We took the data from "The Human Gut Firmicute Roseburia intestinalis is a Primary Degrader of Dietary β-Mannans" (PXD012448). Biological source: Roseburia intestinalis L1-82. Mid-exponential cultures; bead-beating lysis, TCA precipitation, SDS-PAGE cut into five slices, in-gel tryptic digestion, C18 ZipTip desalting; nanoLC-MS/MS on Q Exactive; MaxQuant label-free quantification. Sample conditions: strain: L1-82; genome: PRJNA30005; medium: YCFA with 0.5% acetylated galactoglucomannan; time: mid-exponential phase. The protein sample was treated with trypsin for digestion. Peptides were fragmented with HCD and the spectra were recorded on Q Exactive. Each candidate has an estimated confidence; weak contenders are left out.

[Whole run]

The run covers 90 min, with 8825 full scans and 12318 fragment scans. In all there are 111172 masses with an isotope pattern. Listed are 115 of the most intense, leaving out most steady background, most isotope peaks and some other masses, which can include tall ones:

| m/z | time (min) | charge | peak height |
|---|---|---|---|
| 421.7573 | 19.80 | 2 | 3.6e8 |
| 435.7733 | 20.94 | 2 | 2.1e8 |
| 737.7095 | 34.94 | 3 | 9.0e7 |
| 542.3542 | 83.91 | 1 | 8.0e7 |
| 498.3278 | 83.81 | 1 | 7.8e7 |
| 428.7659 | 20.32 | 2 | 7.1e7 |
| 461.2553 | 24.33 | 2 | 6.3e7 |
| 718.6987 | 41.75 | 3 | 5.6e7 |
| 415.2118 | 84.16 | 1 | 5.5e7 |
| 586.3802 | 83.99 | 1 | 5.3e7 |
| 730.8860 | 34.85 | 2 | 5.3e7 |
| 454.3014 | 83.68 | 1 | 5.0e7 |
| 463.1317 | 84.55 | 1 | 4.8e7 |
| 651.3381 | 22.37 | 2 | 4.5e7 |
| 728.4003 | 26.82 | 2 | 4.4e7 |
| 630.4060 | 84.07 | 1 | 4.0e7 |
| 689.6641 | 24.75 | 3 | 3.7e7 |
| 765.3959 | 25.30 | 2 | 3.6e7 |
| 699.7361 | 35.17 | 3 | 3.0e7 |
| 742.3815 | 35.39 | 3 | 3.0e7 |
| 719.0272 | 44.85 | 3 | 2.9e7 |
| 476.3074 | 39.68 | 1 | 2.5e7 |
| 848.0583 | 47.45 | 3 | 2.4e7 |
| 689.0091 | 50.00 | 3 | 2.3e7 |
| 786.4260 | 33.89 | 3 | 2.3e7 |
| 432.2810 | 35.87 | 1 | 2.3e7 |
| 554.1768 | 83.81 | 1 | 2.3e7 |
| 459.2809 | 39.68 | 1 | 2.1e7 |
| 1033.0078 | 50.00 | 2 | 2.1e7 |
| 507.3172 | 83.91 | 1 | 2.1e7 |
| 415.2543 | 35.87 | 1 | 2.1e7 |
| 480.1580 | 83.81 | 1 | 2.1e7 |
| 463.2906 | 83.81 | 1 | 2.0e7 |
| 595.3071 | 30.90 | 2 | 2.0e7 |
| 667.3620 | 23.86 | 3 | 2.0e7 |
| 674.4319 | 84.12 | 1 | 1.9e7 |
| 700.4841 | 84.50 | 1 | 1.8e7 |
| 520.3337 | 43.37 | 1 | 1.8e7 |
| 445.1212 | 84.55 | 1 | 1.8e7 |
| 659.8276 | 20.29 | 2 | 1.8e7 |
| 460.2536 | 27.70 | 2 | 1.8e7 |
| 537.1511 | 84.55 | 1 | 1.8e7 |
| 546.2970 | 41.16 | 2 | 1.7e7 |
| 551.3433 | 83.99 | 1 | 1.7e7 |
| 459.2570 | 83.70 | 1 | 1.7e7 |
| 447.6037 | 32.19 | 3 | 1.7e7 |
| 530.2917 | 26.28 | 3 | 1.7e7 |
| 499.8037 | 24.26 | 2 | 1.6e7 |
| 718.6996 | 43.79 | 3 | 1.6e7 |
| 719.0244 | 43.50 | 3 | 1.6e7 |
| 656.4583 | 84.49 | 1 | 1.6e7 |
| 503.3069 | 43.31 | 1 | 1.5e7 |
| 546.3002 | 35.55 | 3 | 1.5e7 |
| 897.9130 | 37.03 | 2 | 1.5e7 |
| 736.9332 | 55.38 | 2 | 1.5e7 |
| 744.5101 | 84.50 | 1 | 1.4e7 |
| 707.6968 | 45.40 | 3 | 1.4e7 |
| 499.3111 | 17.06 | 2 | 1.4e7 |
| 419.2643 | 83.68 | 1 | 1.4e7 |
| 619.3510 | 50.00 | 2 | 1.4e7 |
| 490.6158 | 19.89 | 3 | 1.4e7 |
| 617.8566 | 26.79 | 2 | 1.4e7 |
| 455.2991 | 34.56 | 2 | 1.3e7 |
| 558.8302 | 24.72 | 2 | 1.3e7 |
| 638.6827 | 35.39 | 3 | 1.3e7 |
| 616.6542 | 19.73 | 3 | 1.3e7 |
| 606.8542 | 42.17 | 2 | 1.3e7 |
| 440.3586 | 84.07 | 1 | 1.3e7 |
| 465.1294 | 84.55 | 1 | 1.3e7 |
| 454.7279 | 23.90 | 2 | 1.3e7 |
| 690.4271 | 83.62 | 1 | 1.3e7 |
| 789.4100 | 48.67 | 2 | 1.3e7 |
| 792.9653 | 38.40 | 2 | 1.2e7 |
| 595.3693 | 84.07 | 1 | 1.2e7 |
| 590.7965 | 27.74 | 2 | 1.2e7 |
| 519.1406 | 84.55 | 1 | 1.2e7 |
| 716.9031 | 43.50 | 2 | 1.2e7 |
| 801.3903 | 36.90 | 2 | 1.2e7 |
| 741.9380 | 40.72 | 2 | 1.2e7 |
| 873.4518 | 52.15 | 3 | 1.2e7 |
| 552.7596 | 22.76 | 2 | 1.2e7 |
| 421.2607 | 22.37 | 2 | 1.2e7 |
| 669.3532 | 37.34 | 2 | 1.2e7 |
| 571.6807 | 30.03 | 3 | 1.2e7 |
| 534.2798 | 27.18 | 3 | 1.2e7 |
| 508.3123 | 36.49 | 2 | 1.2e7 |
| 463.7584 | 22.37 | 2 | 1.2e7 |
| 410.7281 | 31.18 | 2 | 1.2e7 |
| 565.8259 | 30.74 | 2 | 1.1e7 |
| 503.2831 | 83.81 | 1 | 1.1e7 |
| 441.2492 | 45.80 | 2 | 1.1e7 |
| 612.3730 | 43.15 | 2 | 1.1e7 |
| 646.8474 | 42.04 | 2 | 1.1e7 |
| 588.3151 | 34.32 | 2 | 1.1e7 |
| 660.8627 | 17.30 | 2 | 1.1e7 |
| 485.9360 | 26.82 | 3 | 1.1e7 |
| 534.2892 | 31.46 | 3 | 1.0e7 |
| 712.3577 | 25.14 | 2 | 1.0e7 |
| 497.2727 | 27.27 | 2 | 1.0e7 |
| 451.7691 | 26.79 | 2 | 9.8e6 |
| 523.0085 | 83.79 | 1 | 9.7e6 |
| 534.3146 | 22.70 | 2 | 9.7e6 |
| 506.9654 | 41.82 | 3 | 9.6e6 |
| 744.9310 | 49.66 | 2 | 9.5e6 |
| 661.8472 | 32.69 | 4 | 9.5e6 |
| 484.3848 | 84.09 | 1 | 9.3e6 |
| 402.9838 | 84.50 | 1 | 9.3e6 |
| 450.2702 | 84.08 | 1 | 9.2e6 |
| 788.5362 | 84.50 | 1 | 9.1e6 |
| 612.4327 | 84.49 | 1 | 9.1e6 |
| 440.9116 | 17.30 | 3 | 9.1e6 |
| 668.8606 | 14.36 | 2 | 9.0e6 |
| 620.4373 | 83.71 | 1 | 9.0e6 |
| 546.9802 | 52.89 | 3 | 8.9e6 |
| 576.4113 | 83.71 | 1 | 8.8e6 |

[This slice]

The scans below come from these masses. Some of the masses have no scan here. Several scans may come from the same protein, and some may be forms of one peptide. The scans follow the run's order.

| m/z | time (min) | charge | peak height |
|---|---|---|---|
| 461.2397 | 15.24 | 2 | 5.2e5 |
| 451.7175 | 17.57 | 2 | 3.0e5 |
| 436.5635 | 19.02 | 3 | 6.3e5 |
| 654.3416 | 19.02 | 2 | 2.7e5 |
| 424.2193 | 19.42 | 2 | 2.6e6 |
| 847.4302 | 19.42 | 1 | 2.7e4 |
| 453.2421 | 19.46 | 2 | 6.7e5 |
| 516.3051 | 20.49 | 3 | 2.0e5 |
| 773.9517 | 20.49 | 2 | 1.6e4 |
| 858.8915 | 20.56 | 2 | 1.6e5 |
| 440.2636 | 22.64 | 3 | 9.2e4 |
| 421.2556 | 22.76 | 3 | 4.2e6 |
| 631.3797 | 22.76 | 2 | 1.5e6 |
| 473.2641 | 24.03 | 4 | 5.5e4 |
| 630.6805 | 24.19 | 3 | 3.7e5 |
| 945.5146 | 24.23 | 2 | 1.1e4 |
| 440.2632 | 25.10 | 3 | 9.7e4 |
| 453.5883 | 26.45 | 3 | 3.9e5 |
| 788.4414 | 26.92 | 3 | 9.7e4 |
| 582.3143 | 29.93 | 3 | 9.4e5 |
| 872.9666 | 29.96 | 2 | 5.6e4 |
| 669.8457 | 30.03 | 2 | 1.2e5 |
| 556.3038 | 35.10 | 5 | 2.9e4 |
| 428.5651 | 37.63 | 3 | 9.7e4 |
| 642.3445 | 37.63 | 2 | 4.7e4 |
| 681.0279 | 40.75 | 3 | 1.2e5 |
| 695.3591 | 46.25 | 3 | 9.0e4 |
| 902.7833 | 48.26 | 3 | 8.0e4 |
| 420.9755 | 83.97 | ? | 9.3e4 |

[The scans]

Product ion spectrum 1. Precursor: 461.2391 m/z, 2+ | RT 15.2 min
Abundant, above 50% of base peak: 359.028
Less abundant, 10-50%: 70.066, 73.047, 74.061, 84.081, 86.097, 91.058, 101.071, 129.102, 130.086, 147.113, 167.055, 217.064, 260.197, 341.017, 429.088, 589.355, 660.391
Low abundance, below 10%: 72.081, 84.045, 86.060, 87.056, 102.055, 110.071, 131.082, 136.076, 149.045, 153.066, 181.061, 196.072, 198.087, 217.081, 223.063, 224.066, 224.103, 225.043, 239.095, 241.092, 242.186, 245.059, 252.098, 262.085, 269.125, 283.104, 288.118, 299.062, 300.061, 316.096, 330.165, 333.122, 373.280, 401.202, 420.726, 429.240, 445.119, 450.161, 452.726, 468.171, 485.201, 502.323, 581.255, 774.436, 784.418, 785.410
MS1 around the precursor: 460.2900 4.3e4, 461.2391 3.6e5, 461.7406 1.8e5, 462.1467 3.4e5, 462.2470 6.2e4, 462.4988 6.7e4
What each peak is:
m/z 147.113: y1 +K
m/z 260.197: y2 +I
m/z 373.280: y3 +I
m/z 502.323: y4 +E
m/z 589.355: y5 +S
m/z 660.391: y6 +A
m/z 774.436: y7 +N
m/z 262.085: b2 +M[Oxidation]N
m/z 333.122: b3 +A
m/z 129.102: y1-H2O
m/z 130.086: y1-NH3
m/z 242.186: y2-H2O
m/z 198.087: b2-CH4SO
m/z 245.059: b2-NH3
m/z 269.125: b3-CH4SO
m/z 316.096: b3-NH3
m/z 485.201: b5-CH4SO
m/z 429.240: prec-CH4SO^2
m/z 452.726: prec-NH3^2
m/z 288.118: internal ASE
m/z 330.165: internal SEI
m/z 401.202: internal ASEI
m/z 84.045: immonium E-H2O
m/z 84.081: immonium K-NH3
m/z 86.097: immonium L/I
m/z 87.056: immonium N
m/z 102.055: immonium E
Assignment: M[Oxidation]NASEIIK
Probability: 99%
Source protein: Large ribosomal subunit protein bL19 (rplS, C7GEV1)

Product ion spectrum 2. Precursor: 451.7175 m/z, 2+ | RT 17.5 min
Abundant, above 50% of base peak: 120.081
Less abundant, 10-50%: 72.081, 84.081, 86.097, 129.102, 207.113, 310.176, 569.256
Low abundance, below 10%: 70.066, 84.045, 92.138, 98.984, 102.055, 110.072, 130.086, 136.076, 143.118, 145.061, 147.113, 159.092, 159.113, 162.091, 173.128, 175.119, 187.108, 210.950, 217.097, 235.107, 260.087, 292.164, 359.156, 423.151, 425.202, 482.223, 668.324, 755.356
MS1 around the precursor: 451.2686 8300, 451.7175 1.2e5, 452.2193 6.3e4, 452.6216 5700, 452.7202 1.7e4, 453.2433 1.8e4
What each peak is:
m/z 147.113: y1 +K
m/z 310.176: y2 +Y
m/z 425.202: y3 +D
m/z 292.164: b2 +KY
m/z 129.102: y1-H2O
m/z 130.086: y1-NH3
m/z 84.081: immonium K-NH3
m/z 136.076: immonium Y
Assignment: KYADDYK
Probability: 90%
Source protein: Ski2-like helicase (RILFYP67_03086, A0A6N3H2S6)

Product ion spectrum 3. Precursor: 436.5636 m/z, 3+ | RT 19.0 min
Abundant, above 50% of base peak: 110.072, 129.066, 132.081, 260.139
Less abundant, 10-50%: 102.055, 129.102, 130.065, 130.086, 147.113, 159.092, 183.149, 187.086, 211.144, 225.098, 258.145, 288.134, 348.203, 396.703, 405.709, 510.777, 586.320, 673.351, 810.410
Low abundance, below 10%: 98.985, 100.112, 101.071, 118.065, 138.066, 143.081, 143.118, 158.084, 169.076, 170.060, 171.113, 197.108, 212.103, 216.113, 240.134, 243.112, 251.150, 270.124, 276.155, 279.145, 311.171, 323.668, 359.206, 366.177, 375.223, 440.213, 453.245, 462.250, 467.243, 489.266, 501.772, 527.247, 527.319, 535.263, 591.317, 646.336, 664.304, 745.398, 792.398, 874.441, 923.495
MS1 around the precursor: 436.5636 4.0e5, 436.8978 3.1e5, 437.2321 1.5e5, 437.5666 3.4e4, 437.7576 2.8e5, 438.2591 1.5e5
What each peak is:
m/z 147.113: y1 +K
m/z 276.155: y2 +E
m/z 375.223: y3 +V
m/z 489.266: y4 +N
m/z 586.320: y5 +P
m/z 673.351: y6 +S
m/z 810.410: y7 +H
m/z 405.709: y7^2
m/z 923.495: y8 +L
m/z 462.250: y8^2
m/z 510.777: y9^2 +P
m/z 288.134: b2 +TW
m/z 129.102: y1-H2O
m/z 130.086: y1-NH3
m/z 258.145: y2-H2O
m/z 792.398: y7-H2O
m/z 396.703: y7-H2O^2
m/z 453.245: y8-H2O^2
m/z 501.772: y9-H2O^2
m/z 270.124: b2-H2O
m/z 260.139: a2
m/z 183.149: internal PL-CO
m/z 211.144: internal PL
m/z 212.103: internal PN
m/z 225.098: internal HS
m/z 251.150: internal LH
m/z 311.171: internal PNV
m/z 348.203: internal PLH
m/z 440.213: internal PNVE
m/z 102.055: immonium E
m/z 110.072: immonium H
m/z 159.092: immonium W
Assignment: TWPLHSPNVEK
Probability: 99%
Source protein: Large ribosomal subunit protein bL19 (rplS, C7GEV1)

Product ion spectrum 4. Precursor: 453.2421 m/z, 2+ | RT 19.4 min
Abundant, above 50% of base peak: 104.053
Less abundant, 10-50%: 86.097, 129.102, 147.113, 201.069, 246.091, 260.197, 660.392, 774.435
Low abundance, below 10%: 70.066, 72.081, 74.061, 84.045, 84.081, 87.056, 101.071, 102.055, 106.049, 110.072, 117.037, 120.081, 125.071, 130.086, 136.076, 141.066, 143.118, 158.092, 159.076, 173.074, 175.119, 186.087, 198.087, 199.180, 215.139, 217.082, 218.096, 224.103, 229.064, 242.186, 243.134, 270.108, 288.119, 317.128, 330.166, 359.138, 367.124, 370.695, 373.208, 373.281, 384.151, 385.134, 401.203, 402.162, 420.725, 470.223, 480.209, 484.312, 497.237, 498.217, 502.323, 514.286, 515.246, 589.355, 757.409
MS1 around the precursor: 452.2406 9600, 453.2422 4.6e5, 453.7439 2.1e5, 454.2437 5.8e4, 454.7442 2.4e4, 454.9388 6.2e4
Relative to scan 1, the neutral mass is about 15.99 Da lighter. Shared peaks include that scan's y1, y2, y3, y4, y5, y6 and y7. Shifted by that mass: scan 1's b2 to 246.091, b3 to 317.128.
What each peak is:
m/z 147.113: y1 +K
m/z 260.197: y2 +I
m/z 373.281: y3 +I
m/z 502.323: y4 +E
m/z 589.355: y5 +S
m/z 660.392: y6 +A
m/z 774.435: y7 +N
m/z 246.091: b2 +MN
m/z 317.128: b3 +A
m/z 129.102: y1-H2O
m/z 130.086: y1-NH3
m/z 242.186: y2-H2O
m/z 484.312: y4-H2O
m/z 757.409: y7-NH3
m/z 229.064: b2-NH3
m/z 218.096: a2
m/z 141.066: internal AS-H2O
m/z 158.092: internal NA-CO
m/z 159.076: internal AS
m/z 186.087: internal NA
m/z 215.139: internal EI-CO
m/z 217.082: internal SE
m/z 243.134: internal EI
m/z 270.108: internal ASE-H2O
m/z 288.119: internal ASE
m/z 330.166: internal SEI
m/z 401.203: internal ASEI
m/z 402.162: internal NASE
m/z 84.045: immonium E-H2O
m/z 84.081: immonium K-NH3
m/z 86.097: immonium L/I
m/z 87.056: immonium N
m/z 102.055: immonium E
m/z 104.053: immonium M
Assignment: MNASEIIK
Probability: 99%
Source protein: Large ribosomal subunit protein bL19 (rplS, C7GEV1)

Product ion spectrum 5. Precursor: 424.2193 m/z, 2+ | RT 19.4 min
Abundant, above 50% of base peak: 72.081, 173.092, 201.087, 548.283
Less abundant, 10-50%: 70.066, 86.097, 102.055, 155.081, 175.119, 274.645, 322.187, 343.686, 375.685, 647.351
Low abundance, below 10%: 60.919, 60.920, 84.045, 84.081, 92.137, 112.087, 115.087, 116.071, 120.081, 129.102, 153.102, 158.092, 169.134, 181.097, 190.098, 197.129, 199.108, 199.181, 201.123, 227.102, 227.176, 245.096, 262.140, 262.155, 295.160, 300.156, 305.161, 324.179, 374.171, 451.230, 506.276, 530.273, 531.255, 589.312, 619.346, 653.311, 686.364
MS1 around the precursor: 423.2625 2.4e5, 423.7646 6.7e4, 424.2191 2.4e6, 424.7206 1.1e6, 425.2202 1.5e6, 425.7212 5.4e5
What each peak is:
m/z 175.119: y1 +R
m/z 322.187: y2 +F
m/z 451.230: y3 +E
m/z 548.283: y4 +P
m/z 274.645: y4^2
m/z 647.351: y5 +V
m/z 324.179: y5^2
m/z 201.087: b2 +AE
m/z 300.156: b3 +V
m/z 158.092: y1-NH3
m/z 305.161: y2-NH3
m/z 530.273: y4-H2O
m/z 531.255: y4-NH3
m/z 173.092: a2
m/z 169.134: internal VP-CO
m/z 197.129: internal VP
m/z 199.108: internal PE-CO
m/z 227.102: internal PE
m/z 374.171: internal PEF
m/z 70.066: immonium P
m/z 72.081: immonium V
m/z 84.045: immonium E-H2O
m/z 102.055: immonium E
m/z 112.087: immonium R-NH3
m/z 120.081: immonium F
Assignment: AEVPEFR
Probability: 99%
Source protein: Large ribosomal subunit protein bL19 (rplS, C7GEV1)

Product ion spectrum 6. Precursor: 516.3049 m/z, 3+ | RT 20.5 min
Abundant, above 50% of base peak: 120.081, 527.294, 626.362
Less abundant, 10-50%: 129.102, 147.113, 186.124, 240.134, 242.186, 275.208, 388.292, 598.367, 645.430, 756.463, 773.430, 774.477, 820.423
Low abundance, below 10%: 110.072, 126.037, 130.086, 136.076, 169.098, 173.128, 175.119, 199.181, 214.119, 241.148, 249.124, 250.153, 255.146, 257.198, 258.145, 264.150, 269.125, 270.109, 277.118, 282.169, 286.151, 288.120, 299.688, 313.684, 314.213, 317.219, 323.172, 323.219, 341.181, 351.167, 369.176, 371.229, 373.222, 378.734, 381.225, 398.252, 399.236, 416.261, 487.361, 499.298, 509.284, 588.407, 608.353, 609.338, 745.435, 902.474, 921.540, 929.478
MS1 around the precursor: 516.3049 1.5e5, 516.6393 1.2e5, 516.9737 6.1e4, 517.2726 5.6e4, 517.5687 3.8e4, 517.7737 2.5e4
What each peak is:
m/z 147.113: y1 +K
m/z 275.208: y2 +K
m/z 388.292: y3 +L
m/z 487.361: y4 +V
m/z 588.407: y5 +T
m/z 645.430: y6 +G
m/z 323.219: y6^2
m/z 774.477: y7 +E
m/z 921.540: y8 +F
m/z 286.151: b2 +ER
m/z 399.236: b3 +I
m/z 527.294: b4 +Q
m/z 264.150: b4^2
m/z 626.362: b5 +V
m/z 313.684: b5^2
m/z 773.430: b6 +F
m/z 902.474: b7 +E
m/z 129.102: y1-H2O
m/z 130.086: y1-NH3
m/z 257.198: y2-H2O
m/z 314.213: y6-H2O^2
m/z 756.463: y7-H2O
m/z 378.734: y7-H2O^2
m/z 269.125: b2-NH3
m/z 381.225: b3-H2O
m/z 509.284: b4-H2O
m/z 255.146: b4-H2O^2
m/z 608.353: b5-H2O
m/z 609.338: b5-NH3
m/z 499.298: a4
m/z 598.367: a5
m/z 745.435: a6
m/z 240.134: internal GTV-H2O
m/z 242.186: internal LK
m/z 249.124: internal FE-CO
m/z 258.145: internal GTV
m/z 270.109: internal EGT-H2O
m/z 277.118: internal FE
m/z 288.120: internal EGT
m/z 371.229: internal GTVL
m/z 398.252: internal RIQ
m/z 120.081: immonium F
Assignment: ERIQVFEGTVLKK
Probability: 99%
Source protein: Large ribosomal subunit protein bL19 (rplS, C7GEV1)

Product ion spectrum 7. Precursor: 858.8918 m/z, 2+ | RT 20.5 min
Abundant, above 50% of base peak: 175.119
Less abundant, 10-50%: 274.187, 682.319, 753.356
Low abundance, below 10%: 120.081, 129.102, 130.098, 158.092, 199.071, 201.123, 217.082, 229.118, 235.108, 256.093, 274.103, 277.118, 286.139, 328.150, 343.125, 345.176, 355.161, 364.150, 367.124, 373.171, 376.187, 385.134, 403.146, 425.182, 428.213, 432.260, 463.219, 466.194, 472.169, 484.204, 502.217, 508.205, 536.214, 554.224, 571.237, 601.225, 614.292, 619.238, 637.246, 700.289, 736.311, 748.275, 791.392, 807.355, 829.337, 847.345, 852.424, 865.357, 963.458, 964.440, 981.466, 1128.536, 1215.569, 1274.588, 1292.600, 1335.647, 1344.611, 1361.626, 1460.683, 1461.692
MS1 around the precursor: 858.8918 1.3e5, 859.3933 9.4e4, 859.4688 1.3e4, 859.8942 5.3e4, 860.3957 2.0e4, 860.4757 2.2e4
What each peak is: none made
Assignment: no reliable match

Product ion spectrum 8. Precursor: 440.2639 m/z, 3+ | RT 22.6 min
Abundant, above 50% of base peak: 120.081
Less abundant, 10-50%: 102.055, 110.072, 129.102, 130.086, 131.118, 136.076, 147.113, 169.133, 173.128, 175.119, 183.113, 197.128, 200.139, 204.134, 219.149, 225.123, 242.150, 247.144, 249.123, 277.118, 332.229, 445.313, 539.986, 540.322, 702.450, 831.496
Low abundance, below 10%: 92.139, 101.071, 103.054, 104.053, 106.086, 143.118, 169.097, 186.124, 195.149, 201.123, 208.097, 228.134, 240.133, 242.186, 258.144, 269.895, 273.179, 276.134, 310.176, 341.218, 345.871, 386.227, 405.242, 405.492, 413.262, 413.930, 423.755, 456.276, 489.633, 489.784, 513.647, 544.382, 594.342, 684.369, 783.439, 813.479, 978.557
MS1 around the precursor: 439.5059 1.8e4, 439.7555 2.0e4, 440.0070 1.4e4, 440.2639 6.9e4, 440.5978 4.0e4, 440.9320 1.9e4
What each peak is:
m/z 147.113: y1 +K
m/z 332.229: y2 +K[Carbamidomethyl]
m/z 445.313: y3 +L
m/z 544.382: y4 +V
m/z 702.450: y6 +GT
m/z 831.496: y7 +E
m/z 978.557: y8 +F
m/z 489.784: y8^2
m/z 242.150: b2 +IQ
m/z 341.218: b3 +V
m/z 129.102: y1-H2O
m/z 130.086: y1-NH3
m/z 813.479: y7-H2O
m/z 594.342: y10-H2O^2
m/z 225.123: b2-NH3
m/z 240.133: internal GTV-H2O
m/z 258.144: internal GTV
m/z 101.071: immonium Q
m/z 102.055: immonium E
m/z 120.081: immonium F
Assignment: IQVFEGTVLK[Carbamidomethyl]K
Probability: 75%
Source protein: Large ribosomal subunit protein bL19 (rplS, C7GEV1), if the peptide is right

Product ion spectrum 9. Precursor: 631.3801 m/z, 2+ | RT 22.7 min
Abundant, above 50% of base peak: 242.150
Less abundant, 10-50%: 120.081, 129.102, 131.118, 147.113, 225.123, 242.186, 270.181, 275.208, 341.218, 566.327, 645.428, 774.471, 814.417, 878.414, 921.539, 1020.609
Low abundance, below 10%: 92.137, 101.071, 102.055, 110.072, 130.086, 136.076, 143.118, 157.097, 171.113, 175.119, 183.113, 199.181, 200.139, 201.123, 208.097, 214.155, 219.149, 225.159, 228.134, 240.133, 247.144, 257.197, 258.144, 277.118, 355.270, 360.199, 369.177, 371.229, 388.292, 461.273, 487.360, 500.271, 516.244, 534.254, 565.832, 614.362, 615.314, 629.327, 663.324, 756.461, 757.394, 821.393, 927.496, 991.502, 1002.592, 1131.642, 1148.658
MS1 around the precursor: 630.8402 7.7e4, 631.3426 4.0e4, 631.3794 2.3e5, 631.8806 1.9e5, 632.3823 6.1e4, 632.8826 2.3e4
Against scan 6, the neutral mass is about 285.15 Da lighter. Shared peaks include scan 6's y1, y2, y3, y4, y6, y7 and y8. Moved by the same mass: that scan's b4 to 242.150 (b2 here), b5 to 341.218 (b3 here).
What each peak is:
m/z 147.113: y1 +K
m/z 275.208: y2 +K
m/z 388.292: y3 +L
m/z 487.360: y4 +V
m/z 645.428: y6 +GT
m/z 774.471: y7 +E
m/z 921.539: y8 +F
m/z 461.273: y8^2
m/z 1020.609: y9 +V
m/z 1148.658: y10 +Q
m/z 242.150: b2 +IQ
m/z 341.218: b3 +V
m/z 129.102: y1-H2O
m/z 130.086: y1-NH3
m/z 257.197: y2-H2O
m/z 756.461: y7-H2O
m/z 1002.592: y9-H2O
m/z 1131.642: y10-NH3
m/z 565.832: y10-H2O^2
m/z 566.327: y10-NH3^2
m/z 225.123: b2-NH3
m/z 757.394: b7-H2O
m/z 214.155: a2
m/z 183.113: internal TV-H2O
m/z 200.139: internal QV-CO
m/z 201.123: internal TV
m/z 219.149: internal VF-CO
m/z 228.134: internal QV
m/z 240.133: internal GTV-H2O
m/z 242.186: internal LK
m/z 247.144: internal VF
m/z 258.144: internal GTV
m/z 277.118: internal FE
m/z 371.229: internal GTVL
m/z 101.071: immonium Q
m/z 102.055: immonium E
m/z 120.081: immonium F
Assignment: IQVFEGTVLKK
Probability: 99%
Source protein: Large ribosomal subunit protein bL19 (rplS, C7GEV1)
Likely also present: VGILGGTGM[Oxidation]VGQR, 2+, precursor 630.84. Ions: b2 157.097, y1 175.119, b3 270.181, y3 360.199, y6 663.324, y8 821.393, y9 878.414, y10 991.502

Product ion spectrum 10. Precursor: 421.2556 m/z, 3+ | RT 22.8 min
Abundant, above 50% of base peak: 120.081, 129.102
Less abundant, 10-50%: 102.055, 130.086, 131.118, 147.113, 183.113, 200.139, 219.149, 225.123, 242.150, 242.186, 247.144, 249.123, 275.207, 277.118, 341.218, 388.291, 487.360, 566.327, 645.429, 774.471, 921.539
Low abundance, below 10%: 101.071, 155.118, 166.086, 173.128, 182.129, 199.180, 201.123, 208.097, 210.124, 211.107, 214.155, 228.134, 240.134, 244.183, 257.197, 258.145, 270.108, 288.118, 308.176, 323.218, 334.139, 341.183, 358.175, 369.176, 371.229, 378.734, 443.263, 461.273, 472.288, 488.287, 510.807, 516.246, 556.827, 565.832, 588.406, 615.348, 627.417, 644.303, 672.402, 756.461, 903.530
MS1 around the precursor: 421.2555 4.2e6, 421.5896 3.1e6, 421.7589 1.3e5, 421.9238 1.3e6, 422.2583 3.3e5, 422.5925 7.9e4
The same neutral mass as scan 9, at another charge and at about the same time. Shared peaks include that scan's y1, y2, y3, y4, y6, y7, y8 and y8^2.
What each peak is:
m/z 147.113: y1 +K
m/z 275.207: y2 +K
m/z 388.291: y3 +L
m/z 487.360: y4 +V
m/z 244.183: y4^2
m/z 588.406: y5 +T
m/z 645.429: y6 +G
m/z 323.218: y6^2
m/z 774.471: y7 +E
m/z 921.539: y8 +F
m/z 461.273: y8^2
m/z 510.807: y9^2 +V
m/z 242.150: b2 +IQ
m/z 341.218: b3 +V
m/z 488.287: b4 +F
m/z 129.102: y1-H2O
m/z 130.086: y1-NH3
m/z 257.197: y2-H2O
m/z 627.417: y6-H2O
m/z 756.461: y7-H2O
m/z 378.734: y7-H2O^2
m/z 903.530: y8-H2O
m/z 565.832: y10-H2O^2
m/z 566.327: y10-NH3^2
m/z 225.123: b2-NH3
m/z 214.155: a2
m/z 173.128: internal TV-CO
m/z 183.113: internal TV-H2O
m/z 200.139: internal QV-CO
m/z 201.123: internal TV
m/z 219.149: internal VF-CO
m/z 228.134: internal QV
m/z 240.134: internal GTV-H2O
m/z 242.186: internal LK
m/z 247.144: internal VF
m/z 249.123: internal FE-CO
m/z 258.145: internal GTV
m/z 270.108: internal EGT-H2O
m/z 277.118: internal FE
m/z 288.118: internal EGT
m/z 334.139: internal FEG
m/z 371.229: internal GTVL
m/z 101.071: immonium Q
m/z 102.055: immonium E
m/z 120.081: immonium F
Assignment: IQVFEGTVLKK
Probability: 99%
Source protein: Large ribosomal subunit protein bL19 (rplS, C7GEV1)

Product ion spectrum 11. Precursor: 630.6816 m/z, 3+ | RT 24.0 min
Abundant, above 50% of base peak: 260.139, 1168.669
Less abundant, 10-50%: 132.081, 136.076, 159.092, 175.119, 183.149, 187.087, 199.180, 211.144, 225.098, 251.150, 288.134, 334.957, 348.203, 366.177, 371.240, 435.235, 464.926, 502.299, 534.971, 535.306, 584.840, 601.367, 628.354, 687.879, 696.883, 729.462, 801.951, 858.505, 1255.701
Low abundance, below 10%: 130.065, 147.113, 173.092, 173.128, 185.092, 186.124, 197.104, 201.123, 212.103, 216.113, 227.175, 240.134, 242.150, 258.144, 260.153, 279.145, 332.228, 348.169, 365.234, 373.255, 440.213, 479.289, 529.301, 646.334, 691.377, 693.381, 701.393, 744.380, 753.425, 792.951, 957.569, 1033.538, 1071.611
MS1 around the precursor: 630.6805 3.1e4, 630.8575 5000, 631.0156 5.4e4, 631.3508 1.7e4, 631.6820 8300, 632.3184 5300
Relative to scan 3, this peptide measures about 582.35 Da heavier. Shared peaks include that scan's b2. Shifted by that mass: that scan's y1 to 729.462 (y6 here), y2 to 858.505 (y7 here), y3 to 957.569 (y8 here), y4 to 1071.611 (y9 here), y5 to 1168.669 (y10 here).
What each peak is:
m/z 175.119: y1 +R
m/z 373.255: y3 +VV
m/z 502.299: y4 +E
m/z 601.367: y5 +V
m/z 729.462: y6 +K
m/z 365.234: y6^2
m/z 858.505: y7 +E
m/z 957.569: y8 +V
m/z 479.289: y8^2
m/z 1071.611: y9 +N
m/z 1168.669: y10 +P
m/z 584.840: y10^2
m/z 1255.701: y11 +S
m/z 628.354: y11^2
m/z 696.883: y12^2 +H
m/z 753.425: y13^2 +L
m/z 801.951: y14^2 +P
m/z 534.971: y14^3
m/z 288.134: b2 +TW
m/z 687.879: y12-H2O^2
m/z 792.951: y14-H2O^2
m/z 260.139: a2
m/z 183.149: internal PL-CO
m/z 185.092: internal SP
m/z 197.104: internal HS-CO
m/z 211.144: internal PL
m/z 212.103: internal PN
m/z 225.098: internal HS
m/z 240.134: internal EK-H2O
m/z 251.150: internal LH
m/z 258.144: internal EK
m/z 348.203: internal PLH
m/z 435.235: internal PLHS
m/z 440.213: internal PNVE
m/z 646.334: internal PLHSPN
m/z 159.092: immonium W
m/z 535.306: y14^3 13C
Assignment: TWPLHSPNVEKVEVVR
Probability: 99%
Source protein: Large ribosomal subunit protein bL19 (rplS, C7GEV1)

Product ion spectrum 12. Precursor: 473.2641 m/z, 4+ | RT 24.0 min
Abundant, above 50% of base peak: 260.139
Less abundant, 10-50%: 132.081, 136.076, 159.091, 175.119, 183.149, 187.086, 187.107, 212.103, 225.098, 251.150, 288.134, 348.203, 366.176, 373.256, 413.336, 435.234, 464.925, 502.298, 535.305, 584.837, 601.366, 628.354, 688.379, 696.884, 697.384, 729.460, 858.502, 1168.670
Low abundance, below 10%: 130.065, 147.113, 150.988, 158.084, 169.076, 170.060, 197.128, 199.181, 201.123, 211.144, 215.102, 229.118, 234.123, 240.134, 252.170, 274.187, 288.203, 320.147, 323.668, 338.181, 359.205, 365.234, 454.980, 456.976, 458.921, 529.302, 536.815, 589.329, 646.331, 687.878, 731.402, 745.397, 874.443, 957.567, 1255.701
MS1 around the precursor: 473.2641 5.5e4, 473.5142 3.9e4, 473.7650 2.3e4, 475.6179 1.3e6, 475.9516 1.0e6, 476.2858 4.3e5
The same neutral mass as scan 11, at another charge and at about the same time. Shared peaks include scan 11's y6^2, y7, y8, y10, y10^2, y11, y11^2 and y12^2.
What each peak is:
m/z 175.119: y1 +R
m/z 274.187: y2 +V
m/z 373.256: y3 +V
m/z 502.298: y4 +E
m/z 601.366: y5 +V
m/z 729.460: y6 +K
m/z 365.234: y6^2
m/z 858.502: y7 +E
m/z 957.567: y8 +V
m/z 1168.670: y10 +PN
m/z 584.837: y10^2
m/z 1255.701: y11 +S
m/z 628.354: y11^2
m/z 696.884: y12^2 +H
m/z 464.925: y12^3
m/z 288.134: b2 +TW
m/z 687.878: y12-H2O^2
m/z 260.139: a2
m/z 183.149: internal PL-CO
m/z 201.123: internal VE-CO
m/z 211.144: internal PL
m/z 212.103: internal PN
m/z 225.098: internal HS
m/z 229.118: internal VE
m/z 251.150: internal LH
m/z 338.181: internal LHS
m/z 348.203: internal PLH
m/z 435.234: internal PLHS
m/z 646.331: internal PLHSPN
m/z 159.091: immonium W
m/z 688.379: y12-H2O^2 13C
m/z 697.384: y12^2 13C
Assignment: TWPLHSPNVEKVEVVR
Probability: 99%
Source protein: Large ribosomal subunit protein bL19 (rplS, C7GEV1)

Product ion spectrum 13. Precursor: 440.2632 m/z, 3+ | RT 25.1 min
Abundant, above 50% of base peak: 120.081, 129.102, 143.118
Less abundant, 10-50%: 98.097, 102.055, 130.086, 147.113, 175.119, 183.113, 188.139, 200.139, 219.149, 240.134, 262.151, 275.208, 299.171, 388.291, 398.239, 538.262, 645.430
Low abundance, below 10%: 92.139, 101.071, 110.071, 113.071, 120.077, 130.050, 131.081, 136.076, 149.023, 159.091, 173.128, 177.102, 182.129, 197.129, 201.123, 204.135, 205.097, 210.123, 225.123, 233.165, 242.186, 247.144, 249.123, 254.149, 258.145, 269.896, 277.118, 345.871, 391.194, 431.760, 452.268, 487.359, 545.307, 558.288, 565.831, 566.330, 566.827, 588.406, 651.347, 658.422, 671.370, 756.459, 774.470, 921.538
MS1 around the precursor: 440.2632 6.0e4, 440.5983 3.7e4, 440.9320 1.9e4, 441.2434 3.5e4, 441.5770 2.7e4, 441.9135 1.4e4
Relative to scan 9, the neutral mass is about 57.02 Da heavier. Shared peaks include that scan's y1, y2, y3, y4, y6, y7 and y8. Shifted by that mass: scan 9's b2 to 299.171, b3 to 398.239.
What each peak is:
m/z 147.113: y1 +K
m/z 275.208: y2 +K
m/z 388.291: y3 +L
m/z 487.359: y4 +V
m/z 588.406: y5 +T
m/z 645.430: y6 +G
m/z 774.470: y7 +E
m/z 921.538: y8 +F
m/z 299.171: b2 +[Carbamidomethyl]-IQ
m/z 398.239: b3 +V
m/z 545.307: b4 +F
m/z 129.102: y1-H2O
m/z 130.086: y1-NH3
m/z 756.459: y7-H2O
m/z 452.268: y8-H2O^2
m/z 565.831: y10-H2O^2
m/z 143.118: a1
m/z 173.128: internal TV-CO
m/z 183.113: internal TV-H2O
m/z 201.123: internal TV
m/z 219.149: internal VF-CO
m/z 240.134: internal GTV-H2O
m/z 242.186: internal LK
m/z 247.144: internal VF
m/z 249.123: internal FE-CO
m/z 258.145: internal GTV
m/z 277.118: internal FE
m/z 101.071: immonium Q
m/z 102.055: immonium E
m/z 120.081: immonium F
m/z 566.330: y10-H2O^2 13C
m/z 566.827: y10-H2O^2 13C2
Assignment: [Carbamidomethyl]-IQVFEGTVLKK
Probability: 75%
Source protein: Large ribosomal subunit protein bL19 (rplS, C7GEV1), if the peptide is right

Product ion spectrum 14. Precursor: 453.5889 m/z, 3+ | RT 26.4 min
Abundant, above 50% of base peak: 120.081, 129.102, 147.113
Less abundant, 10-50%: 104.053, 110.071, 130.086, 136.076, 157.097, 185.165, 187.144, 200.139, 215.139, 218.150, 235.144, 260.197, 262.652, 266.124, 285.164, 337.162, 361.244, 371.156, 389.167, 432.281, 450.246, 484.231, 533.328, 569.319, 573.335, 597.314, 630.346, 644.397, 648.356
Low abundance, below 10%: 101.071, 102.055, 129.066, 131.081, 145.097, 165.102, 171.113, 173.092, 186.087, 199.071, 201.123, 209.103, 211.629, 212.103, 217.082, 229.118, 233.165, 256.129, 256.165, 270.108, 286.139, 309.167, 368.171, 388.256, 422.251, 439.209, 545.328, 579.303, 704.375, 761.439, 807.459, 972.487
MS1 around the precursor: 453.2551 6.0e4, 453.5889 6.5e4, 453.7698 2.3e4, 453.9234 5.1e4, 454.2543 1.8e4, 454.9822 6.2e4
What each peak is:
m/z 147.113: y1 +K
m/z 260.197: y2 +L
m/z 361.244: y3 +T
m/z 432.281: y4 +A
m/z 533.328: y5 +T
m/z 648.356: y6 +D
m/z 761.439: y7 +L
m/z 129.066: b2 +AG
m/z 266.124: b3 +H
m/z 337.162: b4 +A
m/z 450.246: b5 +I
m/z 597.314: b6 +F
m/z 129.102: y1-H2O
m/z 130.086: y1-NH3
m/z 630.346: y6-H2O
m/z 579.303: b6-H2O
m/z 101.071: a2
m/z 309.167: a4
m/z 422.251: a5
m/z 569.319: a6
m/z 145.097: internal TA-CO
m/z 173.092: internal TA
m/z 187.144: internal TL-CO
m/z 199.071: internal DT-H2O
m/z 201.123: internal LD-CO
m/z 209.103: internal HA
m/z 215.139: internal TL
m/z 217.082: internal DT
m/z 229.118: internal LD
m/z 389.167: internal DTAT
m/z 110.071: immonium H
m/z 120.081: immonium F
Assignment: AGHAIFLDTATLK as its M+1 isotope
Probability: 99%
Source protein: Galactokinase (galK, C7GE29)

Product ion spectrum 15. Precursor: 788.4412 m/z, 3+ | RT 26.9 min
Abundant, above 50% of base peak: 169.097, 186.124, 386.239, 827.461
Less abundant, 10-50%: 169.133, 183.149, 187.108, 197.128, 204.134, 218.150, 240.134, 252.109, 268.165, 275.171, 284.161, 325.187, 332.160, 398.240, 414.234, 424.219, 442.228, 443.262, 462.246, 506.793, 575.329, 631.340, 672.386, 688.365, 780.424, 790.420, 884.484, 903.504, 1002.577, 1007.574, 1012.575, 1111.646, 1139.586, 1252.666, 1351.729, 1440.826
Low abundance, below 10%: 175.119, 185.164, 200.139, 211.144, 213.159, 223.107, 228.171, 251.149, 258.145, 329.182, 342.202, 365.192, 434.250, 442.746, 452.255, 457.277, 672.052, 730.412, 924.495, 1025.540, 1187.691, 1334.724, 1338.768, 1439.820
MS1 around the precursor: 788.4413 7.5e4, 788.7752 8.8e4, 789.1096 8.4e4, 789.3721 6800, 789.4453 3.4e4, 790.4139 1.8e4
What each peak is: none made
Assignment: unknown

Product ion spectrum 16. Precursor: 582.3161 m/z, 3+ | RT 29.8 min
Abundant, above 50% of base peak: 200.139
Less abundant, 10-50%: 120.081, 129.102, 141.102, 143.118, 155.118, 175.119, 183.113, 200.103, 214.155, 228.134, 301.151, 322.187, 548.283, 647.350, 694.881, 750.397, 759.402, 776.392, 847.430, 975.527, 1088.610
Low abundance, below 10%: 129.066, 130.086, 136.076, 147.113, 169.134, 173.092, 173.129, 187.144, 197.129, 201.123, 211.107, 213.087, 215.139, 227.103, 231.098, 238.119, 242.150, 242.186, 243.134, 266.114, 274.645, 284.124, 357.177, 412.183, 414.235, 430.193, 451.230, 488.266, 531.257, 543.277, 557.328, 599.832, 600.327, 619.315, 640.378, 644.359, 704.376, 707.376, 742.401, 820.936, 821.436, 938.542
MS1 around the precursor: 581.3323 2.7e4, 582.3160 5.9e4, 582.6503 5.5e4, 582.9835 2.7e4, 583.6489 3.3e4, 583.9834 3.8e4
Against scan 5, this peptide measures about 897.50 Da heavier. Shared peaks include that scan's y1, y2, y3, y4, y4^2 and y5.
What each peak is:
m/z 175.119: y1 +R
m/z 322.187: y2 +F
m/z 451.230: y3 +E
m/z 548.283: y4 +P
m/z 274.645: y4^2
m/z 647.350: y5 +V
m/z 776.392: y6 +E
m/z 847.430: y7 +A
m/z 975.527: y8 +K
m/z 488.266: y8^2
m/z 1088.610: y9 +L
m/z 644.359: y11^2 +AQ
m/z 694.881: y12^2 +T
m/z 759.402: y13^2 +E
m/z 228.134: b2 +NI
m/z 357.177: b3 +E
m/z 531.257: y4-NH3
m/z 599.832: y10-H2O^2
m/z 600.327: y10-NH3^2
m/z 750.397: y13-H2O^2
m/z 211.107: b2-NH3
m/z 200.139: a2
m/z 169.134: internal VP-CO
m/z 173.092: internal TA
m/z 197.129: internal VP
m/z 200.103: internal AQ
m/z 213.087: internal ET-H2O
m/z 214.155: internal QL-CO
m/z 215.139: internal IE-CO
m/z 227.103: internal PE
m/z 231.098: internal ET
m/z 242.150: internal QL
m/z 242.186: internal LK
m/z 243.134: internal IE
m/z 301.151: internal TAQ
m/z 414.235: internal TAQL
m/z 430.193: internal ETAQ
m/z 120.081: immonium F
Assignment: NIETAQLKAEVPEFR
Probability: 99%
Source protein: Large ribosomal subunit protein bL19 (rplS, C7GEV1)

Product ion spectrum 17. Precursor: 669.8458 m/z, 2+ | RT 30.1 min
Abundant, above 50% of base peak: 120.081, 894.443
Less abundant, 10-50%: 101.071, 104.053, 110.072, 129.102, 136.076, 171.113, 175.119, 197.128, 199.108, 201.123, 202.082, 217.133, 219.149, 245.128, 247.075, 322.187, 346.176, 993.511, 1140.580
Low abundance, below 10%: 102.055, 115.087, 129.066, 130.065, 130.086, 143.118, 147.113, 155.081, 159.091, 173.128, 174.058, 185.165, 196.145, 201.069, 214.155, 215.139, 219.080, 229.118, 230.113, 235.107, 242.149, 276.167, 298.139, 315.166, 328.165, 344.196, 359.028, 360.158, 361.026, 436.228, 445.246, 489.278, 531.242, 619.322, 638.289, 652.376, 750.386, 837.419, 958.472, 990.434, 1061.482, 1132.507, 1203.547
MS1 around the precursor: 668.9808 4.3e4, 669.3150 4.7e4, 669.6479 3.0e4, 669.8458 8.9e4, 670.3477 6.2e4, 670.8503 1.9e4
What each peak is:
m/z 175.119: y1 +R
m/z 276.167: y2 +T
m/z 489.278: y4 +NV
m/z 750.386: y6 +NF
m/z 837.419: y7 +S
m/z 894.443: y8 +G
m/z 993.511: y9 +V
m/z 1140.580: y10 +F
m/z 619.322: y11^2 +P
m/z 199.108: b2 +TP
m/z 346.176: b3 +F
m/z 445.246: b4 +V
m/z 328.165: b3-H2O
m/z 171.113: a2
m/z 173.128: internal VT-CO
m/z 201.123: internal VT
m/z 202.082: internal SN
m/z 217.133: internal PF-CO
m/z 245.128: internal PF
m/z 315.166: internal NVT
m/z 344.196: internal PFV
m/z 120.081: immonium F
Assignment: TPFVGSNFNVTR
Probability: 99%
Source protein: Citrate (Re)-synthase (RIL182_01986, A0AAQ2UCP3)
Likely also present: MDLSNLQAAAGSAHSDNFR, 3+, precursor 668.98. Ions: b2 247.075, y2 322.187, b3 360.158, y3 436.228, y5 638.289, y9 990.434, y10 1061.482, y11 1132.507, y12 1203.547

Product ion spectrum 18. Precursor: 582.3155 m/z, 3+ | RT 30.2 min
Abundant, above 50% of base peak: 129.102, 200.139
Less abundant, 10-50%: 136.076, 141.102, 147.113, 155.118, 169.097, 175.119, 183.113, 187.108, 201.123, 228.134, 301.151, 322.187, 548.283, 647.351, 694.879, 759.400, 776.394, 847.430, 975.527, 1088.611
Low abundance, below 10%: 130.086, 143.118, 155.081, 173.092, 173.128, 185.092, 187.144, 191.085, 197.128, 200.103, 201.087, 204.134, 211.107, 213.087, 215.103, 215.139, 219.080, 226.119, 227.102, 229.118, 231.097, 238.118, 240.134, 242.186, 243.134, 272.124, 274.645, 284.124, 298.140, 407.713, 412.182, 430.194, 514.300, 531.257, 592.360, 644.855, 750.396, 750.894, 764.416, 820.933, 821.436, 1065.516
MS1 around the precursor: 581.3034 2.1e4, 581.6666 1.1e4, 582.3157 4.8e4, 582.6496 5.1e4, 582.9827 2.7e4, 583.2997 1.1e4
Same precursor as scan 16 and at about the same time. Recurring here: that scan's y4^2, y5, y6, y7, y8, y9, y12^2 and y13^2.
What each peak is:
m/z 175.119: y1 +R
m/z 322.187: y2 +F
m/z 226.119: y3^2 +E
m/z 548.283: y4 +P
m/z 274.645: y4^2
m/z 647.351: y5 +V
m/z 776.394: y6 +E
m/z 847.430: y7 +A
m/z 975.527: y8 +K
m/z 1088.611: y9 +L
m/z 694.879: y12^2 +TAQ
m/z 759.400: y13^2 +E
m/z 228.134: b2 +NI
m/z 531.257: y4-NH3
m/z 750.396: y13-H2O^2
m/z 750.894: y13-NH3^2
m/z 211.107: b2-NH3
m/z 200.139: a2
m/z 155.081: internal TA-H2O
m/z 173.092: internal TA
m/z 197.128: internal VP
m/z 200.103: internal AQ
m/z 201.087: internal AE
m/z 201.123: internal EV-CO
m/z 213.087: internal ET-H2O
m/z 215.139: internal IE-CO
m/z 227.102: internal PE
m/z 229.118: internal EV
m/z 231.097: internal ET
m/z 242.186: internal LK
m/z 243.134: internal IE
m/z 301.151: internal TAQ
m/z 430.194: internal ETAQ
Assignment: NIETAQLKAEVPEFR
Probability: 99%
Source protein: Large ribosomal subunit protein bL19 (rplS, C7GEV1)

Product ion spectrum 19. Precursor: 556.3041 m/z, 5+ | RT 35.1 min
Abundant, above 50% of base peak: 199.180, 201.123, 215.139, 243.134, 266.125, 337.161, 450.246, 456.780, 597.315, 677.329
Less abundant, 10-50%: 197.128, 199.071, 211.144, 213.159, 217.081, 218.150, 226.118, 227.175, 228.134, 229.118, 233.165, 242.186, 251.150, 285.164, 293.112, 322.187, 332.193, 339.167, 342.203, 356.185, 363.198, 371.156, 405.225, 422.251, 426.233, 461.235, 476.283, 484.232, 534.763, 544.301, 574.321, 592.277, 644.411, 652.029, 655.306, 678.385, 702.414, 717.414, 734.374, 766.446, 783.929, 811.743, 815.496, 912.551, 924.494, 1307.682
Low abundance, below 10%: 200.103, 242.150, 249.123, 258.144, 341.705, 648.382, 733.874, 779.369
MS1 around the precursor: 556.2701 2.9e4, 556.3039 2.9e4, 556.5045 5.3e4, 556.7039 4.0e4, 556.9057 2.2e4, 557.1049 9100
What each peak is:
m/z 218.150: y2 +AK
m/z 332.193: y3 +N
m/z 461.235: y4 +E
m/z 574.321: y5 +L
m/z 702.414: y6 +K
m/z 815.496: y7 +I
m/z 912.551: y8 +P
m/z 456.780: y8^2
m/z 783.929: y13^2
m/z 266.125: b3 +AGH
m/z 337.161: b4 +A
m/z 450.246: b5 +I
m/z 597.315: b6 +F
m/z 201.123: y2-NH3
m/z 1307.682: b24-NH3^2
m/z 422.251: a5
m/z 322.187: internal HAI
Assignment: AGHAIFLDTATLKYEYAPIKLENAK
Probability: 99%
Source protein: Galactokinase (galK, C7GE29)

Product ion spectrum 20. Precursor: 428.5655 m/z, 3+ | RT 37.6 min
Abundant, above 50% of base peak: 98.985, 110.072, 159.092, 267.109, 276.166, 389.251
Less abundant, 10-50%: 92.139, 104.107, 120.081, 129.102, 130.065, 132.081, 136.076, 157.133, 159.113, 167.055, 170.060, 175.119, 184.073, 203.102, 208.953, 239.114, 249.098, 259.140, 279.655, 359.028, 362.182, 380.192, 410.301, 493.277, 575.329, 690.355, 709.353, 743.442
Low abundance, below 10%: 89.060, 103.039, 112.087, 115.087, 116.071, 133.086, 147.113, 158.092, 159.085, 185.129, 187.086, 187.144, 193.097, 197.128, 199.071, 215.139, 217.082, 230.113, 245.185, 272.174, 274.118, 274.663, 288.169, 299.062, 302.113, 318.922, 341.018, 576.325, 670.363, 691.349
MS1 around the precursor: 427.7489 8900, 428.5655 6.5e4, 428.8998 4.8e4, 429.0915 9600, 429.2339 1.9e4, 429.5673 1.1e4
What each peak is:
m/z 175.119: y1 +R
m/z 276.166: y2 +T
m/z 389.251: y3 +L
m/z 575.329: y4 +W
m/z 288.169: y4^2
m/z 690.355: y5 +D
m/z 267.109: b2 +HE
m/z 380.192: b3 +L
m/z 493.277: b4 +L
m/z 709.353: b6 +TD
m/z 158.092: y1-NH3
m/z 259.140: y2-NH3
m/z 279.655: y4-NH3^2
m/z 249.098: b2-H2O
m/z 362.182: b3-H2O
m/z 239.114: a2
m/z 187.144: internal LT-CO
m/z 197.128: internal LT-H2O
m/z 199.071: internal TD-H2O
m/z 215.139: internal LT
m/z 217.082: internal TD
m/z 274.118: internal DW-CO
m/z 302.113: internal DW
m/z 110.072: immonium H
m/z 112.087: immonium R-NH3
m/z 159.092: immonium W
Assignment: HELLTDWLTR
Probability: 99%
Source protein: Iron dependent repressor DNA binding domain protein (mntR, C7GFU7)

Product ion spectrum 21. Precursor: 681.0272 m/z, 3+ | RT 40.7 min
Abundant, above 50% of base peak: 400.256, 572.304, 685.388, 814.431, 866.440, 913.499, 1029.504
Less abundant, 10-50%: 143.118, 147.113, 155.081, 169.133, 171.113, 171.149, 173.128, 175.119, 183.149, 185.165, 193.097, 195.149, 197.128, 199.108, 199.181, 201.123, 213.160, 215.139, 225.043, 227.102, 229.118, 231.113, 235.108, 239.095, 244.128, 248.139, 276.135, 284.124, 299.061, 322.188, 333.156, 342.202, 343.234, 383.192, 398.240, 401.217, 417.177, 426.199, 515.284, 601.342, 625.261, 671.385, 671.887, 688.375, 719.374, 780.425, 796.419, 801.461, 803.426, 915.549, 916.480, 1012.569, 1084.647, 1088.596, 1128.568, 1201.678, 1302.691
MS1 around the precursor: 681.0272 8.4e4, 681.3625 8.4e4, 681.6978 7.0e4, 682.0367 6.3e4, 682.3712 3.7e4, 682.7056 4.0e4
What each peak is:
m/z 147.113: y1 +K
m/z 343.234: y3 +PV
m/z 400.256: y4 +G
m/z 515.284: y5 +D
m/z 572.304: y6 +G
m/z 685.388: y7 +I
m/z 814.431: y8 +E
m/z 913.499: y9 +V
m/z 1012.569: y10 +V
m/z 719.374: b7
m/z 866.440: b8 +F
m/z 1029.504: b9 +Y
m/z 1128.568: b10 +V
m/z 796.419: y8-H2O
m/z 143.118: internal IG-CO
m/z 155.081: internal GP
m/z 169.133: internal PV-CO
m/z 171.113: internal IG
m/z 197.128: internal PV
m/z 201.123: internal VE-CO
m/z 229.118: internal VE
m/z 235.108: internal YA
m/z 342.202: internal VEI
Assignment: KIGYAADFYVVEIGDGPVK
Probability: 99%
Source protein: Galactokinase (galK, C7GE29)

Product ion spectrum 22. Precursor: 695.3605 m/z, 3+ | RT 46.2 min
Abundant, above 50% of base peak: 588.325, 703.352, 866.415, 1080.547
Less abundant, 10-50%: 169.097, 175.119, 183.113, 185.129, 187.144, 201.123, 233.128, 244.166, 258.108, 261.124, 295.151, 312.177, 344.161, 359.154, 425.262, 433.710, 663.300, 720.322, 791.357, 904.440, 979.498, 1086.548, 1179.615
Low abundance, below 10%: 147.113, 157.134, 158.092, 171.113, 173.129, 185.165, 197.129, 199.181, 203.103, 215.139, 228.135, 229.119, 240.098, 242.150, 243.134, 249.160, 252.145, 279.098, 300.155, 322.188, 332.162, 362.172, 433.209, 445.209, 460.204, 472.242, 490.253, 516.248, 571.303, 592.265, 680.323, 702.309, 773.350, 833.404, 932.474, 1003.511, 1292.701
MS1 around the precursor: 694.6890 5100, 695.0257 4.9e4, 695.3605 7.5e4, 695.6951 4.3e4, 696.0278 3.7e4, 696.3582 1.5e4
What each peak is:
m/z 175.119: y1 +R
m/z 312.177: y2 +H
m/z 425.262: y3 +L
m/z 588.325: y4 +Y
m/z 703.352: y5 +D
m/z 866.415: y6 +Y
m/z 433.710: y6^2
m/z 979.498: y7 +I
m/z 490.253: y7^2
m/z 1080.547: y8 +T
m/z 1179.615: y9 +V
m/z 1292.701: y10 +I
m/z 169.097: b2 +AP
m/z 332.162: b3 +Y
m/z 433.209: b4 +T
m/z 663.300: b6 +TE
m/z 791.357: b7 +Q
m/z 904.440: b8 +I
m/z 1003.511: b9 +V
m/z 158.092: y1-NH3
m/z 295.151: y2-NH3
m/z 571.303: y4-NH3
m/z 516.248: b5-H2O
m/z 773.350: b7-H2O
m/z 1086.548: b10-H2O
m/z 173.129: internal VT-CO
m/z 183.113: internal VT-H2O
m/z 187.144: internal TI-CO
m/z 197.129: internal TI-H2O
m/z 201.123: internal VT
m/z 203.103: internal TT
m/z 215.139: internal TI
m/z 233.128: internal PY-CO
m/z 240.098: internal EQ-H2O
m/z 242.150: internal QI
m/z 258.108: internal EQ
m/z 261.124: internal PY
m/z 279.098: internal YD
m/z 344.161: internal PYT-H2O
m/z 359.154: internal TEQ
m/z 362.172: internal PYT
m/z 460.204: internal TTEQ
m/z 472.242: internal TEQI
m/z 592.265: internal PYTTE
m/z 720.322: internal PYTTEQ
Assignment: APYTTEQIVTIYDYLHR as its M+1 isotope
Probability: 98%
Source protein: Citrate (Re)-synthase (RIL182_01986, A0AAQ2UCP3)

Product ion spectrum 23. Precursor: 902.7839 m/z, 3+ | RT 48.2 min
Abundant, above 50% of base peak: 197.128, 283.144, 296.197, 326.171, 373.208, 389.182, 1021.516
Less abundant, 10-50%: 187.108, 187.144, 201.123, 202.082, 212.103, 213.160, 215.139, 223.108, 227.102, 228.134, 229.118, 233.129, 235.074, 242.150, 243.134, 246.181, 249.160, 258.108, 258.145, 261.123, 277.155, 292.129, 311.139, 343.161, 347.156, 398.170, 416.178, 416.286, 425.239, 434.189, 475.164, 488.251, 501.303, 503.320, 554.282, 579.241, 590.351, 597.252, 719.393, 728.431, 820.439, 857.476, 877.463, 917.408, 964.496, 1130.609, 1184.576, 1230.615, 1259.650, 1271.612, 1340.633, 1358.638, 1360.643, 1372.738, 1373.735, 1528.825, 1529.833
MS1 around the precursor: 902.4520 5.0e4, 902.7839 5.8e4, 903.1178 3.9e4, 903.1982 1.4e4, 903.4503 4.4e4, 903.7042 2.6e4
What each peak is:
m/z 373.208: y3 +PEK
m/z 187.108: y3^2
m/z 501.303: y4 +K
m/z 728.431: y6 +NL
m/z 857.476: y7 +E
m/z 1130.609: y10 +SSV
m/z 1259.650: y11 +E
m/z 1372.738: y12 +L
m/z 1528.825: y14 +GV
m/z 311.139: b2 +FY
m/z 398.170: b3 +S
m/z 258.145: y2-H2O
m/z 242.150: y4-H2O^2
m/z 283.144: a2
m/z 343.161: internal VEN
m/z 1373.735: y12 13C
m/z 1529.833: y14 13C
Assignment: FYSM[Oxidation]NFEQLGVLESSVENLKPEK as its M+2 isotope
Probability: 85%
Source protein: Galactokinase (galK, C7GE29)
Likely also present: ITVPVEVEFM[Oxidation]SVSSYGSGTESSGIVK, 3+, precursor 902.45. Ions: b2 215.139, y2 246.181, y4 416.286, y5 503.320, y6 590.351, y7 719.393, y8 820.439, y9 877.463, y10 964.496, y11 1021.516, y12 1184.576, y13 1271.612, y14 1358.638

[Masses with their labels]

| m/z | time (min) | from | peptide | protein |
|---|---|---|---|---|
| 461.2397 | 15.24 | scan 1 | M[Oxidation]NASEIIK | rplS |
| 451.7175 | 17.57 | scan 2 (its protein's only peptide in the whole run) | KYADDYK | Ski2-like helicase (A0A6N3H2S6) (rests on one peptide) |
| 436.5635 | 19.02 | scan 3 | TWPLHSPNVEK | rplS |
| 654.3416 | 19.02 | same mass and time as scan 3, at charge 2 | TWPLHSPNVEK | rplS |
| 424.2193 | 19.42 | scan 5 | AEVPEFR | rplS |
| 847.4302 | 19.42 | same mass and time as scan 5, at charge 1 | AEVPEFR | rplS |
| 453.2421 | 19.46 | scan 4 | MNASEIIK | rplS |
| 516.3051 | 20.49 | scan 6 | ERIQVFEGTVLKK | rplS |
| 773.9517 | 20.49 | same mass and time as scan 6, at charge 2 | ERIQVFEGTVLKK | rplS |
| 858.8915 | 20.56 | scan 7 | no label | - |
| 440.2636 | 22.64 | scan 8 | IQVFEGTVLK[Carbamidomethyl]K (uncertain) | rplS, if the peptide is right |
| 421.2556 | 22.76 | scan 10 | IQVFEGTVLKK | rplS |
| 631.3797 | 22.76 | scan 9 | IQVFEGTVLKK | rplS |
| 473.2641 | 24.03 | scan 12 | TWPLHSPNVEKVEVVR | rplS |
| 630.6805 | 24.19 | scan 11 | TWPLHSPNVEKVEVVR | rplS |
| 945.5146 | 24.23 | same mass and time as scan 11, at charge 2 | TWPLHSPNVEKVEVVR | rplS |
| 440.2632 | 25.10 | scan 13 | [Carbamidomethyl]-IQVFEGTVLKK (uncertain) | rplS, if the peptide is right |
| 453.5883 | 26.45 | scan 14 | AGHAIFLDTATLK as its M+1 isotope | galK |
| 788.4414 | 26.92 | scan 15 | no label | - |
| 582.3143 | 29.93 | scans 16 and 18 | NIETAQLKAEVPEFR | rplS |
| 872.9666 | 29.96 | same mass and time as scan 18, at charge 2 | NIETAQLKAEVPEFR | rplS |
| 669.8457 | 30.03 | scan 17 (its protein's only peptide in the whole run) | TPFVGSNFNVTR | Citrate (Re)-synthase (A0AAQ2UCP3) (rests on one peptide) |
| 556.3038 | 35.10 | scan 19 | AGHAIFLDTATLKYEYAPIKLENAK | galK |
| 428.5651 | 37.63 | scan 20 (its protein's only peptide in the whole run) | HELLTDWLTR | mntR (rests on one peptide) |
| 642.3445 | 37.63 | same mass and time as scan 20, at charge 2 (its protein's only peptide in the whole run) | HELLTDWLTR | mntR (rests on one peptide) |
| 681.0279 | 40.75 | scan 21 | KIGYAADFYVVEIGDGPVK | galK |
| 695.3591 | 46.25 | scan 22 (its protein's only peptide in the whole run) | APYTTEQIVTIYDYLHR as its M+1 isotope | Citrate (Re)-synthase (A0AAQ2UCP3) (rests on one peptide) |
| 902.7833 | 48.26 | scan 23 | FYSM[Oxidation]NFEQLGVLESSVENLKPEK as its M+2 isotope | galK |
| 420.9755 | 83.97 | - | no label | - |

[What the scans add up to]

- Scans 1, 3, 4, 5, 6, 9, 10, 11, 12, 16 and 18: 7 peptides of Large ribosomal subunit protein bL19 (rplS, C7GEV1). These scans cover residues 1-23, 40-52 and 75-90 of its 117 residues. Scans 8 and 13 may belong here too.
- Scans 14, 19, 21 and 23: 4 peptides of Galactokinase (galK, C7GE29). These scans cover residues 66-88, 184-208 and 369-387 of its 389 residues.
- Scans 17 and 22: 2 peptides of Citrate (Re)-synthase (RIL182_01986, A0AAQ2UCP3). These scans cover residues 73-89 and 346-357 of its 462 residues.